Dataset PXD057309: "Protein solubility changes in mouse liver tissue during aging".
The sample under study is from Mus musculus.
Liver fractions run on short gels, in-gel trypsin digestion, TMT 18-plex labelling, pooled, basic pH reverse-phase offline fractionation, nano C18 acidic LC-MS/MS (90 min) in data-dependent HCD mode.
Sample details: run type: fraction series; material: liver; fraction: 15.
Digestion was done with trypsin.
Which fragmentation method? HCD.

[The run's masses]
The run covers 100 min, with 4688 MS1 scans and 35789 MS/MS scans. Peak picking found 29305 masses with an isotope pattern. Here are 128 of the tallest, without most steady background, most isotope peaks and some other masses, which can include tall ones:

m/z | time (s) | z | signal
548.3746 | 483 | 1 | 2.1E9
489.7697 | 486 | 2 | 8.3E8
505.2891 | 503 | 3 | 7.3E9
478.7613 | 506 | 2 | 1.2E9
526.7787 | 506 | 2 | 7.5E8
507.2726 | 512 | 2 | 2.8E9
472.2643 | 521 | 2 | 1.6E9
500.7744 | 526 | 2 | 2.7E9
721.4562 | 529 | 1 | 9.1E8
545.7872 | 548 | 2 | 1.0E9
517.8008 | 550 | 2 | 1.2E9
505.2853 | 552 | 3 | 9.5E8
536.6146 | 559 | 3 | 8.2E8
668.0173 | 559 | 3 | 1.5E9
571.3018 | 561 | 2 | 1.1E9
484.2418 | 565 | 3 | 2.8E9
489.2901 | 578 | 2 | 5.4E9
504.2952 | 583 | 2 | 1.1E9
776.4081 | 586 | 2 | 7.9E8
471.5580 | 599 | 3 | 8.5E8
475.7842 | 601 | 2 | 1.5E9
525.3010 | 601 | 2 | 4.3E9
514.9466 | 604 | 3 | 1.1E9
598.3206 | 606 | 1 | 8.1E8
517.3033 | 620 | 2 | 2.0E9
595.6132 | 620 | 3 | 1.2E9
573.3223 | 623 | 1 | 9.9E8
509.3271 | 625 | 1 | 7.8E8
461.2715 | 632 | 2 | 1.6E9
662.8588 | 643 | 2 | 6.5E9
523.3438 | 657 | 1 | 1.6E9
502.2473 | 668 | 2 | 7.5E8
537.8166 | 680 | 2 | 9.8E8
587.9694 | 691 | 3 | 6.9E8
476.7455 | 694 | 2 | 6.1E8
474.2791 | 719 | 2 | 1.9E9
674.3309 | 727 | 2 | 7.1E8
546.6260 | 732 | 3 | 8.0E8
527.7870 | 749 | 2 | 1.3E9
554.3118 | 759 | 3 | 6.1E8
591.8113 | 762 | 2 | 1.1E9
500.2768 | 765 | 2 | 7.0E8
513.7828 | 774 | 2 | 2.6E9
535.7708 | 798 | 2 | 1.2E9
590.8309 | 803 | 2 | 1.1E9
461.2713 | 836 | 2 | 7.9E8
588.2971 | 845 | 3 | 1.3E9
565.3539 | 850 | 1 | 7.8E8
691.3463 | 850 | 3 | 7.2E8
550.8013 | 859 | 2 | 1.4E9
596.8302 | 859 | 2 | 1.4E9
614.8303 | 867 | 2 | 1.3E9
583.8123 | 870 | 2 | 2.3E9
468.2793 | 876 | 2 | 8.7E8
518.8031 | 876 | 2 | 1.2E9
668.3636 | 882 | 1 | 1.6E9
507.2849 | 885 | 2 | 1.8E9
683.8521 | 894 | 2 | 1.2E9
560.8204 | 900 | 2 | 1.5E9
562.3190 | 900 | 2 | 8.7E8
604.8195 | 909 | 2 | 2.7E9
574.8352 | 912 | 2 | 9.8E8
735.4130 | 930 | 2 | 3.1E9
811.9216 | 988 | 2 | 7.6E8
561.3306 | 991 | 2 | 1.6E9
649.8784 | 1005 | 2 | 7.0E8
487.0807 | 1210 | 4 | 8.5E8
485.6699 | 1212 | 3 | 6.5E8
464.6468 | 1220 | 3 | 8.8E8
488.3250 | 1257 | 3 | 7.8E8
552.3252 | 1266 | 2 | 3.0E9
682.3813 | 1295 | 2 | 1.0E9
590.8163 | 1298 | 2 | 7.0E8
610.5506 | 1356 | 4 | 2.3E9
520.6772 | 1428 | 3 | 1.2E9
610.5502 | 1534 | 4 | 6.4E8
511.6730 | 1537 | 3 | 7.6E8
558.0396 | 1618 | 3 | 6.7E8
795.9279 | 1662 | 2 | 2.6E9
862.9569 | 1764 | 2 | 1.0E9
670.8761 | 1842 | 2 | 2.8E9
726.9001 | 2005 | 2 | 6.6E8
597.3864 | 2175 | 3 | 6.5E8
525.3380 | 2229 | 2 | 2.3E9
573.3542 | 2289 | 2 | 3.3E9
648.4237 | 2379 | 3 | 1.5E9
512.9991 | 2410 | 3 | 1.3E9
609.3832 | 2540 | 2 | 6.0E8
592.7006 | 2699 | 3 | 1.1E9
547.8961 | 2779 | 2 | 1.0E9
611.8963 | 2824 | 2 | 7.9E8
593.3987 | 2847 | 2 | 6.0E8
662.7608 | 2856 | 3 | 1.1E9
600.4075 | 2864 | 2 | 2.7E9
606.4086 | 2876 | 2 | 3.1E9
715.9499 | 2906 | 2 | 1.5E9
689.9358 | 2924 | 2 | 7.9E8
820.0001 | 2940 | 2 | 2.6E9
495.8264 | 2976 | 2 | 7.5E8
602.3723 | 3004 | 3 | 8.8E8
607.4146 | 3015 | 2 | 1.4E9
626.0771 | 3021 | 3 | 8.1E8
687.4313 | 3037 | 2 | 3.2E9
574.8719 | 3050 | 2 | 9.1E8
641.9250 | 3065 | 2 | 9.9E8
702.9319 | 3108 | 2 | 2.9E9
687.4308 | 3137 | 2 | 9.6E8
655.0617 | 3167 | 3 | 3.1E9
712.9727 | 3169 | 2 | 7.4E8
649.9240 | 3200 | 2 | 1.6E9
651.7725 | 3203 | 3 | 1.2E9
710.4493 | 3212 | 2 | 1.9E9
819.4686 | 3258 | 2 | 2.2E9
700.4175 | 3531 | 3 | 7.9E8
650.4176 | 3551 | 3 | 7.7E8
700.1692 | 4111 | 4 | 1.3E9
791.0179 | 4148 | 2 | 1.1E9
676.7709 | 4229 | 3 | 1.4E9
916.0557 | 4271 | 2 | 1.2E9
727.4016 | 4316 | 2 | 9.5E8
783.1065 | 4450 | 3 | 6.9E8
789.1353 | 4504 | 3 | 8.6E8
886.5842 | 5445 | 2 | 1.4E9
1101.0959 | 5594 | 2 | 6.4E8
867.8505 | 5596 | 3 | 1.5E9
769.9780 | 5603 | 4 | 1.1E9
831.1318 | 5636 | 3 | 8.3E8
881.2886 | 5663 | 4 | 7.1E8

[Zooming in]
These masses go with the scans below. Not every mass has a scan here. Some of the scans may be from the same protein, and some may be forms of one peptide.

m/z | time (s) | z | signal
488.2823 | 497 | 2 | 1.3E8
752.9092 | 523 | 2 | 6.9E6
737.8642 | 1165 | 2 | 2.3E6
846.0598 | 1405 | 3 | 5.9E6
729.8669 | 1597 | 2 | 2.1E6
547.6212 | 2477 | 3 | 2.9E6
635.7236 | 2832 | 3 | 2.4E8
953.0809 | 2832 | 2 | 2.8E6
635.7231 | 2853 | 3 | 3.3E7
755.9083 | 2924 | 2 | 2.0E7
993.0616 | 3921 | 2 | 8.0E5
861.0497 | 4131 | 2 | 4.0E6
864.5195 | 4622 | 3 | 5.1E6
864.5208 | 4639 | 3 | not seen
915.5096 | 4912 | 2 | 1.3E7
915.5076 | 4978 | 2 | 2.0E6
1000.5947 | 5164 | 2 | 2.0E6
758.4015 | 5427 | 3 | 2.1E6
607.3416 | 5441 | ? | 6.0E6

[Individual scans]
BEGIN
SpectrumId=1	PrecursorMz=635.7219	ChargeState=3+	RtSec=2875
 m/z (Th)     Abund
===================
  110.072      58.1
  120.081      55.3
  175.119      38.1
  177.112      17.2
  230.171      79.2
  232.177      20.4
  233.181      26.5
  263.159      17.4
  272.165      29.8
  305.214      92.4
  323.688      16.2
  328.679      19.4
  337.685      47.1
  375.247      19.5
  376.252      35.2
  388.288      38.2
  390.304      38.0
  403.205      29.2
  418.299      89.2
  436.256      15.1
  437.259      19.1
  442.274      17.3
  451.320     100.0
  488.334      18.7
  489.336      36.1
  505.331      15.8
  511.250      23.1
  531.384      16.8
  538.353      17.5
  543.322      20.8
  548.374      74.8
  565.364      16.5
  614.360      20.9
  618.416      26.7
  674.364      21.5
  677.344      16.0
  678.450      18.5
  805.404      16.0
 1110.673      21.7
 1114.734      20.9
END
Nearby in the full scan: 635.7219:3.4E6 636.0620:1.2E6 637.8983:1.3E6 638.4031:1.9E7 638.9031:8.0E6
Proposed sequence: (+304.21)-K(+304.21)MMLDLNK(+304.21)
Conf.: fairly high, 90%
Ion assignments: 305.21 whole tag, 451.32 y1, 565.36 y2, 614.36 b5++, 678.45 y3

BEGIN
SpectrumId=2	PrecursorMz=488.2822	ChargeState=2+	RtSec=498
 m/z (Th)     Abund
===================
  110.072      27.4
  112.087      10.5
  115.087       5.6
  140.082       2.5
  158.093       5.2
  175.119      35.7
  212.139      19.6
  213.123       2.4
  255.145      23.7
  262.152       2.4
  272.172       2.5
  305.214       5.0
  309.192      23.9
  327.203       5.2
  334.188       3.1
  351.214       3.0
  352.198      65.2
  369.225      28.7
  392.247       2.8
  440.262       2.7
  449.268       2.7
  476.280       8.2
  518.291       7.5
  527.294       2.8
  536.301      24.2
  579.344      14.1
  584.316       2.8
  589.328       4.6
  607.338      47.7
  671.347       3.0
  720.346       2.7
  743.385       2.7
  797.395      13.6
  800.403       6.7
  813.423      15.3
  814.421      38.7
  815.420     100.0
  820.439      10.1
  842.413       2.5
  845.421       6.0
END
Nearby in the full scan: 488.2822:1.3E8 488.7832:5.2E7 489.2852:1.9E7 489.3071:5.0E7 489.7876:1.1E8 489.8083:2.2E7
Proposed sequence: (+304.21)-SGSAPPR
Conf.: high, 99%
Ion assignments: 112.09 Imm-R-NH3, 158.09 y1-NH3, 175.12 y1, 255.15 y2-NH3, 272.17 y2, 305.21 whole tag, 351.21 y3-H2O, 352.20 y3-NH3, 369.23 y3, 392.25 b1, 440.26 y4, 449.27 b2, 518.29 b3-H2O, 527.29 y5, 536.30 b3, 579.34 a4, 584.32 y6, 589.33 b4-H2O, 607.34 b4

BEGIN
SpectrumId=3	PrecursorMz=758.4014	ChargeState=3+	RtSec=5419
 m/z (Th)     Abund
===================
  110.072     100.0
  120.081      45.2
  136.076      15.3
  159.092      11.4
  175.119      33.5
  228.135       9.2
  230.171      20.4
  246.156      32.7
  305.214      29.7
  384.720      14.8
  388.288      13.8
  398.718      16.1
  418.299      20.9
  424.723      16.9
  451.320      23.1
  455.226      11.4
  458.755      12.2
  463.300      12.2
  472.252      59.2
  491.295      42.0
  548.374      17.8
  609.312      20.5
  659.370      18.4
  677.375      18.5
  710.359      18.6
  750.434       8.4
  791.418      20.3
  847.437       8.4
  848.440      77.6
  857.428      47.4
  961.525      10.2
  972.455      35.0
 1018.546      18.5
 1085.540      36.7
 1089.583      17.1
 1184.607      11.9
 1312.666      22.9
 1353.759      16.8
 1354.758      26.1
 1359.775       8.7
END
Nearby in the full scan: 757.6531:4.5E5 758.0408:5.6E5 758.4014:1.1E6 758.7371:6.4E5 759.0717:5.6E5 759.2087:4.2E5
Proposed sequence: (+304.21)-WWNGIGAVLDFTHPEAR
Conf.: high, 99%
Ion assignments: 110.07 Imm-H, 120.08 Imm-F, 159.09 Imm-W, 175.12 y1, 228.14 int(GIG), 246.16 y2, 305.21 whole tag, 455.23 y4-NH3, 463.30 a1, 472.25 y4, 491.30 b1, 609.31 y5, 659.37 b2-H2O, 677.38 b2, 710.36 y6, 791.42 b3, 848.44 b4, 857.43 y7, 961.53 b5, 972.46 y8, 1018.55 b6, 1085.54 y9, 1089.58 b7, 1184.61 y10, 1312.67 y12

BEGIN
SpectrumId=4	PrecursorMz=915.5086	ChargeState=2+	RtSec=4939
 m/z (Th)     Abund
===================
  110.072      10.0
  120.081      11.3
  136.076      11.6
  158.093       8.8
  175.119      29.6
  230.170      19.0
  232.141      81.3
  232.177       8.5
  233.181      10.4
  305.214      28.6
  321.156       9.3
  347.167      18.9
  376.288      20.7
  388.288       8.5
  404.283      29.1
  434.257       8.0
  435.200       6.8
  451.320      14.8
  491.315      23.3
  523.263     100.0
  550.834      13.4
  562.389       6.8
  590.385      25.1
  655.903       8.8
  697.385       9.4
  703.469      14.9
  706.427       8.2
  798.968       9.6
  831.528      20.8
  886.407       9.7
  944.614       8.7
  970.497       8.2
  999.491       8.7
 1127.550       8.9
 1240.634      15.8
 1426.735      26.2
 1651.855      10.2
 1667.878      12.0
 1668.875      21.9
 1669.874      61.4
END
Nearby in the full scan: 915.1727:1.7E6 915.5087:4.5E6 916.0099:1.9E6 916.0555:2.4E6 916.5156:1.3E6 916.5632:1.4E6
Proposed sequence: (+304.21)-VSVIQLFTDANYR
Conf.: high, 99%
Ion assignments: 120.08 Imm-F, 136.08 Imm-Y, 158.09 y1-NH3, 175.12 y1, 305.21 whole tag, 321.16 y2-NH3, 376.29 a1, 404.28 b1, 435.20 y3-NH3, 491.32 b2, 523.26 y4, 562.39 a3, 590.39 b3, 703.47 b4, 831.53 b5, 886.41 y7, 944.61 b6, 999.49 y8, 1127.55 y9, 1240.63 y10, 1426.74 y12

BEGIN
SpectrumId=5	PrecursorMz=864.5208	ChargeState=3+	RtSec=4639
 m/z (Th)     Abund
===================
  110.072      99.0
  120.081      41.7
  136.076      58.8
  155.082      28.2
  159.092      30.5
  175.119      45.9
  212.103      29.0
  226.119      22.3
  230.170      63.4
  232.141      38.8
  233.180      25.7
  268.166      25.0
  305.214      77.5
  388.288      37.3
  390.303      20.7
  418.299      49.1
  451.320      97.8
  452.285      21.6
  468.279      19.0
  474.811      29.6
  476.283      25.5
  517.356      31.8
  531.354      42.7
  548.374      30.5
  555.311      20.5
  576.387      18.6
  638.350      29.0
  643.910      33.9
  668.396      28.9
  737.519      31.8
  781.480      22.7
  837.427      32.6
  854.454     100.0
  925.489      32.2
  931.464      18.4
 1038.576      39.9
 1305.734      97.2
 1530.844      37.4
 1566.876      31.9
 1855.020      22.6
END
Proposed sequence: (+304.21)-K(+304.21)PNLPQPGILAPPWLEGR
Conf.: high, 99%
Ion assignments: 159.09 Imm-W, 175.12 y1, 232.14 y2, 268.17 int(PGI), 305.21 whole tag, 452.29 int(PGILA), 474.81 b3++, 531.35 b4++, 643.91 b6++, 737.52 b1, 837.43 y7-NH3, 854.45 y7, 925.49 y8, 1038.58 y9, 1305.73 y12, 1530.84 y14, 1855.02 y17

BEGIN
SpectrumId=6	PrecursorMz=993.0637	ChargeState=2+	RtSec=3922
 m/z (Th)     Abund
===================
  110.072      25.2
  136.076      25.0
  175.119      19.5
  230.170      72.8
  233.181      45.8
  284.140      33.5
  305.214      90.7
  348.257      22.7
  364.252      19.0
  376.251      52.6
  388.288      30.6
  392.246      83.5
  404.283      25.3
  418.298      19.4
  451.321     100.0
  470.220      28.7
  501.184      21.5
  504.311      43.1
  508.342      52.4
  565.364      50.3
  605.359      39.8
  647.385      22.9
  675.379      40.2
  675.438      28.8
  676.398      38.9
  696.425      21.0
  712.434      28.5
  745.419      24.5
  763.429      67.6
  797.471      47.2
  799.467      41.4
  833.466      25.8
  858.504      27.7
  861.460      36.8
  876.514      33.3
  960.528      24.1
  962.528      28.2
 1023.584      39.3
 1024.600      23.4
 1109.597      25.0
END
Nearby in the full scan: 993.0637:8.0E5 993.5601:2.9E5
Proposed sequence: (+304.21)-AQTASLFYSFGGK(+304.21)
Conf.: fairly high, 90%
Ion assignments: 136.08 Imm-Y, 305.21 whole tag, 348.26 a1, 376.25 b1, 451.32 y1, 504.31 b2, 508.34 y2, 565.36 y3, 605.36 b3, 676.40 b4, 712.43 y4, 745.42 b5-H2O, 763.43 b5, 799.47 y5, 858.50 b6-H2O, 876.51 b6, 962.53 y6, 1023.58 b7, 1109.60 y7

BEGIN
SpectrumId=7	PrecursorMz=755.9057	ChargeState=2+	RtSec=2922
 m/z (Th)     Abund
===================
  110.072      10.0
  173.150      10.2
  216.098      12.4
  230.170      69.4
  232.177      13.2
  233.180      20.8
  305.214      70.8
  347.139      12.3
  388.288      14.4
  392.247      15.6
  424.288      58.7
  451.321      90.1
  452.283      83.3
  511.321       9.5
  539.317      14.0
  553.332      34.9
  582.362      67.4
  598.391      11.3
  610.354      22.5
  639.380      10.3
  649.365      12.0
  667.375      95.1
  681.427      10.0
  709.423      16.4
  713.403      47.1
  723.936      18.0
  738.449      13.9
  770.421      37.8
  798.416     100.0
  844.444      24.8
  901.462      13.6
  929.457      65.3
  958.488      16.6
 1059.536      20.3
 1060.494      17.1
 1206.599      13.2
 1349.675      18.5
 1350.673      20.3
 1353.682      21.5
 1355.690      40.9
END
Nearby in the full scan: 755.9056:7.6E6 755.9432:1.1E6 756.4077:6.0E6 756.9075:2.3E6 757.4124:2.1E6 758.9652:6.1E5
Proposed sequence: (+304.21)-FTNMMMK(+304.21)
Conf.: fairly high, 90%
Ion assignments: 216.10 int(TN), 305.21 whole tag, 347.14 int(TNM), 424.29 a1, 451.32 y1, 452.28 b1, 553.33 b2, 582.36 y2, 639.38 a3, 649.37 b3-H2O, 667.38 b3, 713.40 y3, 770.42 a4, 798.42 b4, 844.44 y4, 901.46 a5, 929.46 b5, 958.49 y5, 1059.54 y6, 1060.49 b6

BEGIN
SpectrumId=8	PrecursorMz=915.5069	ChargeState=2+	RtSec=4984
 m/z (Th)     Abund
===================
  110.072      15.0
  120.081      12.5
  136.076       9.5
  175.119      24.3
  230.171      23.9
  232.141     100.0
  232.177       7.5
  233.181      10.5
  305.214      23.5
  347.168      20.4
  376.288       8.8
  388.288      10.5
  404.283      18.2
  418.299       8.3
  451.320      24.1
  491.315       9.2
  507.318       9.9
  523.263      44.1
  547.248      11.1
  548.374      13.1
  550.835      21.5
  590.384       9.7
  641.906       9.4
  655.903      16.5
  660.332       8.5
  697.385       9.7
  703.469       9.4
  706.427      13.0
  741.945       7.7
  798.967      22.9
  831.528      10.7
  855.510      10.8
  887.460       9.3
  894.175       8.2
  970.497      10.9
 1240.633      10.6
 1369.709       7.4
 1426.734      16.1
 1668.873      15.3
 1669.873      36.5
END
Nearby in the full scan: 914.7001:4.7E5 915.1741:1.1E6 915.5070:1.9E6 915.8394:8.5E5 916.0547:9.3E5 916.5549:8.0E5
The same precursor as scan 4. The peaks in common include scan 4's b2, b3, b4, b5, y1, y4, y10 and y12.
Proposed sequence: (+304.21)-VSVIQLFTDANYR
Conf.: high, 99%
Ion assignments: 120.08 Imm-F, 136.08 Imm-Y, 175.12 y1, 305.21 whole tag, 376.29 a1, 404.28 b1, 491.32 b2, 523.26 y4, 590.38 b3, 703.47 b4, 831.53 b5, 1240.63 y10, 1426.73 y12

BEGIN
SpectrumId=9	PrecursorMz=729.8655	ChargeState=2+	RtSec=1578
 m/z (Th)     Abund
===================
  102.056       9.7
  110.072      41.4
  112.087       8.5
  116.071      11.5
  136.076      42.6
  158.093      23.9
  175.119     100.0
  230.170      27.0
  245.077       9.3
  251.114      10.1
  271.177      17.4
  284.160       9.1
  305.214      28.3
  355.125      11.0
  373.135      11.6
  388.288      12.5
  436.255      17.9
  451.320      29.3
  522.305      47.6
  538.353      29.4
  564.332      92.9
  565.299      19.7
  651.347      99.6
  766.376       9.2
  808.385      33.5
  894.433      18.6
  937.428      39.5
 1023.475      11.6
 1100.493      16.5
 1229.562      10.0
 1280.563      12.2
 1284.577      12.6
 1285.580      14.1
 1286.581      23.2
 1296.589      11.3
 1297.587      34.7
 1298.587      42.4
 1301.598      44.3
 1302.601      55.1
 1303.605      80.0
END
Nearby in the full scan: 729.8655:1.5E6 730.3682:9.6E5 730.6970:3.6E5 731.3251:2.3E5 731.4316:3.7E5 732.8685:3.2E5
Proposed sequence: (+304.21)-MEQDEYALR
Conf.: high, 99%
Ion assignments: 102.06 Imm-E, 112.09 Imm-R-NH3, 136.08 Imm-Y, 158.09 y1-NH3, 175.12 y1, 245.08 int(DE), 271.18 y2-NH3, 305.21 whole tag, 355.13 int(EQD-H2O), 373.14 int(EQD), 436.26 b1, 522.31 y4, 565.30 b2, 651.35 y5, 766.38 y6, 808.39 b4, 894.43 y7, 937.43 b5, 1023.48 y8, 1100.49 b6

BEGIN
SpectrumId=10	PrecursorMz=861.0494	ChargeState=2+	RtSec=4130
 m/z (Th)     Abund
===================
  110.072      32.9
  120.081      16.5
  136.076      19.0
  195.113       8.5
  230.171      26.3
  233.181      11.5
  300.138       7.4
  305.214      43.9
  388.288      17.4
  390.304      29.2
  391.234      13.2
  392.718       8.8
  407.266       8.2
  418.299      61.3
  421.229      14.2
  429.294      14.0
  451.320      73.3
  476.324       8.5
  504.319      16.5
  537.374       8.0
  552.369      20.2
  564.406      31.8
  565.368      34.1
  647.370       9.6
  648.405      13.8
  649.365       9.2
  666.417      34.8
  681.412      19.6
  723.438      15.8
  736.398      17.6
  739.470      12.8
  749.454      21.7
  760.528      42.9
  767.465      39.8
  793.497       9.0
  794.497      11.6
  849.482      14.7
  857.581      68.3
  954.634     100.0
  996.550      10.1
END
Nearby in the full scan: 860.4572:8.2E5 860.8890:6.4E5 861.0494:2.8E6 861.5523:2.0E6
Proposed sequence: (+304.21)-LFTTPPPVIK(+304.21)
Conf.: high, 99%
Ion assignments: 120.08 Imm-F, 195.11 int(PP), 305.21 whole tag, 390.30 a1, 391.23 int(PPPV), 407.27 int(PPVI), 418.30 b1, 429.29 y5++, 451.32 y1, 504.32 int(PPPVI), 537.37 a2, 564.41 y2, 565.37 b2, 648.41 b3-H2O, 666.42 b3, 739.47 a4, 749.45 b4-H2O, 760.53 y4, 767.47 b4, 857.58 y5, 954.63 y6

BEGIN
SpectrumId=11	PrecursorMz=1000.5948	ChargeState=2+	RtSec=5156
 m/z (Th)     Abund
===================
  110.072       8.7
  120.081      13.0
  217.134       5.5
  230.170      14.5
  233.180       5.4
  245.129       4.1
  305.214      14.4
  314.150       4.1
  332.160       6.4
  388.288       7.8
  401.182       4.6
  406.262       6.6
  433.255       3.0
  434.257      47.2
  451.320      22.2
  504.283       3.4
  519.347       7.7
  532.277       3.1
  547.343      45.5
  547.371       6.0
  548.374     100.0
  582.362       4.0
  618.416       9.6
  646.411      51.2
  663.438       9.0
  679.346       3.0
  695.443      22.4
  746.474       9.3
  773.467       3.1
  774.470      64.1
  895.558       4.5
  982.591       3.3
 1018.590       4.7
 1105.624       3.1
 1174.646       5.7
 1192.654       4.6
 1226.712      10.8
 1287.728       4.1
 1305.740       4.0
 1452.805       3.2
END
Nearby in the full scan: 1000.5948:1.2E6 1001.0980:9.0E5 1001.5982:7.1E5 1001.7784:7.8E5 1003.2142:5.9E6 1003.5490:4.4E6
Proposed sequence: (+304.21)-ELVQPFSSLFPK(+304.21)
Conf.: high, 99%
Ion assignments: 120.08 Imm-F, 217.13 int(PF-CO), 245.13 int(PF), 305.21 whole tag, 314.15 int(PFS-H2O), 332.16 int(PFS), 406.26 a1, 434.26 b1, 451.32 y1, 519.35 a2, 532.28 int(PFSSL), 547.34 b2, 548.37 y2, 618.42 a3, 646.41 b3, 679.35 int(PFSSLF), 695.44 y3, 746.47 a4, 774.47 b4, 895.56 y5, 982.59 y6, 1018.59 b6, 1105.62 b7, 1174.65 b8-H2O, 1192.65 b8, 1226.71 y8, 1287.73 b9-H2O, 1305.74 b9, 1452.81 b10

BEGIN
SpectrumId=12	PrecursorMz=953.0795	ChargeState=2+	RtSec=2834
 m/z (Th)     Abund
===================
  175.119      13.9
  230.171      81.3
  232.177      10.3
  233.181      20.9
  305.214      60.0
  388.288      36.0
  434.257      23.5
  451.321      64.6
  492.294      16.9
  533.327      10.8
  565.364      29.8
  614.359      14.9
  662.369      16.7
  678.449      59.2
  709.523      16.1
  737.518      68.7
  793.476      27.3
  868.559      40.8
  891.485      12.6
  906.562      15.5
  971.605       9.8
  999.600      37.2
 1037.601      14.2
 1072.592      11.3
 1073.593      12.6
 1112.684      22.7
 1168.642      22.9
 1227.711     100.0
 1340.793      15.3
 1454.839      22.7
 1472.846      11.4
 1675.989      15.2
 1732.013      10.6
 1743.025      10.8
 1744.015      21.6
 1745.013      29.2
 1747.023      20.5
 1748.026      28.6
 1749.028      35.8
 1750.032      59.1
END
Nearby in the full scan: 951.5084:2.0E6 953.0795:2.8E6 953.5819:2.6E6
Same neutral mass as scan 1, at another charge. Recurring here: scan 1's b5++, y1, y2 and y3.
Proposed sequence: (+304.21)-K(+304.21)MMLDLNK(+304.21)
Conf.: high, 99%
Ion assignments: 305.21 whole tag, 451.32 y1, 565.36 y2, 614.36 b5++, 678.45 y3, 709.52 a1, 737.52 b1, 793.48 y4, 868.56 b2, 906.56 y5, 971.61 a3, 999.60 b3, 1037.60 y6, 1112.68 b4, 1168.64 y7, 1227.71 b5, 1340.79 b6, 1454.84 b7

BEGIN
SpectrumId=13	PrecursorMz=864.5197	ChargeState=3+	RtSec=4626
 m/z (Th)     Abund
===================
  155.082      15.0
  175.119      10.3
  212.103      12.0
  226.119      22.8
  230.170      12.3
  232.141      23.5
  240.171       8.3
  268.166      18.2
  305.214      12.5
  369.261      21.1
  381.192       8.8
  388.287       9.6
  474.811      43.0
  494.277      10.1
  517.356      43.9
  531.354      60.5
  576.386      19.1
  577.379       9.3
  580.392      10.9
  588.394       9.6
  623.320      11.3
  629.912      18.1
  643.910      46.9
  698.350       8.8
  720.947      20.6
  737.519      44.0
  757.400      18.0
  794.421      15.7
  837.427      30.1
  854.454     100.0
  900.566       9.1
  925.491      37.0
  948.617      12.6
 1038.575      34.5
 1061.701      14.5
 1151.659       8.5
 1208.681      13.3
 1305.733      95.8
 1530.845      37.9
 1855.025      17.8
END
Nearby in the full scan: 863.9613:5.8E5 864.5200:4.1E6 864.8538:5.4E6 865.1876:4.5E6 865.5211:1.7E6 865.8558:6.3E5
Same precursor as scan 5 and at about the same time. Shared peaks include scan 5's y1, y2, y7, y8, y9, y12, y14 and y17.
Proposed sequence: (+304.21)-K(+304.21)PNLPQPGILAPPWLEGR
Conf.: high, 99%
Ion assignments: 155.08 int(PG), 175.12 y1, 212.10 int(PN), 226.12 int(PQ), 232.14 y2, 268.17 int(PGI), 305.21 whole tag, 369.26 b1++, 381.19 int(PPW), 474.81 b3++, 494.28 int(PPWL), 531.35 b4++, 623.32 int(PPWLE), 643.91 b6++, 720.95 b8++, 737.52 b1, 757.40 y6, 837.43 y7-NH3, 854.45 y7, 925.49 y8, 948.62 b3, 1038.58 y9, 1061.70 b4, 1151.66 y10, 1208.68 y11, 1305.73 y12, 1530.85 y14, 1855.03 y17

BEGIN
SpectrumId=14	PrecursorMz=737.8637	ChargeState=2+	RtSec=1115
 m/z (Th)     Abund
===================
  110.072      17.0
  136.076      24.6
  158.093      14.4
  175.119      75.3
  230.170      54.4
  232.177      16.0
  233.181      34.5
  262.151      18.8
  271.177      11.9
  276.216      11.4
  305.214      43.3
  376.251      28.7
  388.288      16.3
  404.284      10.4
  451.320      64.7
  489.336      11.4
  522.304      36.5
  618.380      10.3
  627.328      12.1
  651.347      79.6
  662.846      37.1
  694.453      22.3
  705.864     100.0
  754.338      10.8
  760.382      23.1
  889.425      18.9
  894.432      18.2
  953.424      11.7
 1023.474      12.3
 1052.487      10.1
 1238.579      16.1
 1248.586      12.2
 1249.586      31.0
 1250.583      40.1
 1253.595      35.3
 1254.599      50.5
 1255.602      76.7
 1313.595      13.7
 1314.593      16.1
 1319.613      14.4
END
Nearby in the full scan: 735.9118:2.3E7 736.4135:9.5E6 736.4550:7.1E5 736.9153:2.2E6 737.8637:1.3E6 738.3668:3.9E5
Compared with scan 9, the neutral mass is about 16.00 Da heavier. The peaks in common include that scan's y1, y4, y5, y7 and y8. Shifted by that mass: that scan's b5 to 953.42.
Proposed sequence: (+304.21)-M(+15.99)EQDEYALR
Conf.: high, 99%
Ion assignments: 136.08 Imm-Y, 158.09 y1-NH3, 175.12 y1, 271.18 y2-NH3, 305.21 whole tag, 522.30 y4, 651.35 y5, 705.86 parent-CH4SO++, 760.38 b4-CH4SO, 889.43 b5-CH4SO, 894.43 y7, 953.42 b5, 1023.47 y8, 1052.49 b6-CH4SO

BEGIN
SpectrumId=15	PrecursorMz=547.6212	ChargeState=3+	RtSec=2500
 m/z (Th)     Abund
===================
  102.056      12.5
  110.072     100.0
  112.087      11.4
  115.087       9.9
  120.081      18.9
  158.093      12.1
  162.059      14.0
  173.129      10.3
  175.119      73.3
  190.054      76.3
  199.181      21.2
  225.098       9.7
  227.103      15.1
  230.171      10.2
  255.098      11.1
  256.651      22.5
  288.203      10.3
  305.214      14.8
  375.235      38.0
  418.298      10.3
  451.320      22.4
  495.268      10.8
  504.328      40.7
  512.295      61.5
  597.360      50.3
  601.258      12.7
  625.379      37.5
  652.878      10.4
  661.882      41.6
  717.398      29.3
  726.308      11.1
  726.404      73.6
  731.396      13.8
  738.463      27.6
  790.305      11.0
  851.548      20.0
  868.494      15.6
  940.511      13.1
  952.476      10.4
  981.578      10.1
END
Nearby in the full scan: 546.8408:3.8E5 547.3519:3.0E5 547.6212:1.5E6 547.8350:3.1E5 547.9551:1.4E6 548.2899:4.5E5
Proposed sequence: (+42.01)-M(+15.99)EEADRILIHSLR
Conf.: high, 99%
Ion assignments: 102.06 Imm-E, 110.07 Imm-H, 112.09 Imm-R-NH3, 158.09 y1-NH3, 162.06 a1, 175.12 y1, 190.05 b1, 225.10 int(HS), 255.10 b2-CH4SO, 256.65 y4++, 288.20 y2, 375.24 y3, 495.27 y4-NH3, 504.33 y8++, 512.30 y4, 597.36 y10++, 625.38 y5, 652.88 y11-H2O++, 661.88 y11++, 717.40 y12-H2O++, 726.31 b6-CH4SO, 726.40 y12++, 738.46 y6, 790.31 b6, 851.55 y7, 952.48 b8-CH4SO

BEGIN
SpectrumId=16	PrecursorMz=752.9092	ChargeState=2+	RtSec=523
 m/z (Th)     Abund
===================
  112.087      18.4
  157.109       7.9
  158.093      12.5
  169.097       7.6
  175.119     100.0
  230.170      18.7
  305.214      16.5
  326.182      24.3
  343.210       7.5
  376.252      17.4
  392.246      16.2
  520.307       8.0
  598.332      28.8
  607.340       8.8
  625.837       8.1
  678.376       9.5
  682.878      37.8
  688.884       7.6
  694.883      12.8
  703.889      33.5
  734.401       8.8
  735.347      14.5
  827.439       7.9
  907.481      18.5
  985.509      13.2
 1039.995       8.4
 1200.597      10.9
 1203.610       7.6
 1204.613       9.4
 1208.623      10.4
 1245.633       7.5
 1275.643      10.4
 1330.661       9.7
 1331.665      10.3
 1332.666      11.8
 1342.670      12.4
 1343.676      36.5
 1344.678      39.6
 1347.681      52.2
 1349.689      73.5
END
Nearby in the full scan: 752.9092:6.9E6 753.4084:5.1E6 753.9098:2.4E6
Proposed sequence: (+304.21)-SQSATQPASPAR
Conf.: high, 99%
Ion assignments: 112.09 Imm-R-NH3, 157.11 y1-H2O, 158.09 y1-NH3, 175.12 y1, 305.21 whole tag, 326.18 y3-NH3, 343.21 y3, 392.25 b1, 520.31 b2, 598.33 y6, 607.34 b3, 678.38 b4, 827.44 y8, 907.48 b6, 985.51 y10

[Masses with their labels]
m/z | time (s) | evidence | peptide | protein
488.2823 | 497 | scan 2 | (+304.21)-SGSAPPR | Slc2a2
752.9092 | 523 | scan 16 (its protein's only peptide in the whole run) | (+304.21)-SQSATQPASPAR | Alkbh3 (rests on one peptide)
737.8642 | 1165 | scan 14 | (+304.21)-M(+15.99)EQDEYALR | Hadhb
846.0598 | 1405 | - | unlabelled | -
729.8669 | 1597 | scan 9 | (+304.21)-MEQDEYALR | Hadhb
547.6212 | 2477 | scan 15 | (+42.01)-M(+15.99)EEADRILIHSLR | Ccdc22
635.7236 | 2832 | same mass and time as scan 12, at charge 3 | (+304.21)-K(+304.21)MMLDLNK(+304.21) | Hadhb
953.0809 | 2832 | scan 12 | (+304.21)-K(+304.21)MMLDLNK(+304.21) | Hadhb
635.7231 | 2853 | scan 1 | (+304.21)-K(+304.21)MMLDLNK(+304.21) | Hadhb
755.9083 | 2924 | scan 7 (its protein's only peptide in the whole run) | (+304.21)-FTNMMMK(+304.21) | Mrps7 (rests on one peptide)
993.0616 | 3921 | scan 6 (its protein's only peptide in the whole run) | (+304.21)-AQTASLFYSFGGK(+304.21) | Guf1 (rests on one peptide)
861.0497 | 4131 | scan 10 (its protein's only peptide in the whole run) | (+304.21)-LFTTPPPVIK(+304.21) | Dhx37 (rests on one peptide)
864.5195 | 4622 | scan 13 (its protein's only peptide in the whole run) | (+304.21)-K(+304.21)PNLPQPGILAPPWLEGR | Tap2 (rests on one peptide)
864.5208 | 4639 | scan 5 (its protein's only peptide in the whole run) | (+304.21)-K(+304.21)PNLPQPGILAPPWLEGR | Tap2 (rests on one peptide)
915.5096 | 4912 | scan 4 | (+304.21)-VSVIQLFTDANYR | Slc2a2
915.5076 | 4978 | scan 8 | (+304.21)-VSVIQLFTDANYR | Slc2a2
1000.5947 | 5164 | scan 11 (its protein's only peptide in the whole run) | (+304.21)-ELVQPFSSLFPK(+304.21) | Dpp9 (rests on one peptide)
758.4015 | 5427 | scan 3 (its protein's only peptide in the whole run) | (+304.21)-WWNGIGAVLDFTHPEAR | Myorg (rests on one peptide)
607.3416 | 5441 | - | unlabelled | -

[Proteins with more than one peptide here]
- Scans 1, 9, 12 and 14: 2 peptides of Trifunctional enzyme subunit beta, mitochondrial (Hadhb, Q99JY0). These scans cover residues 182-189 and 240-248 of its 475 residues.
- Scans 2, 4 and 8: 2 peptides of Solute carrier family 2, facilitated glucose transporter member 2 (Slc2a2, P14246). These scans cover residues 288-300 and 502-508 of its 523 residues.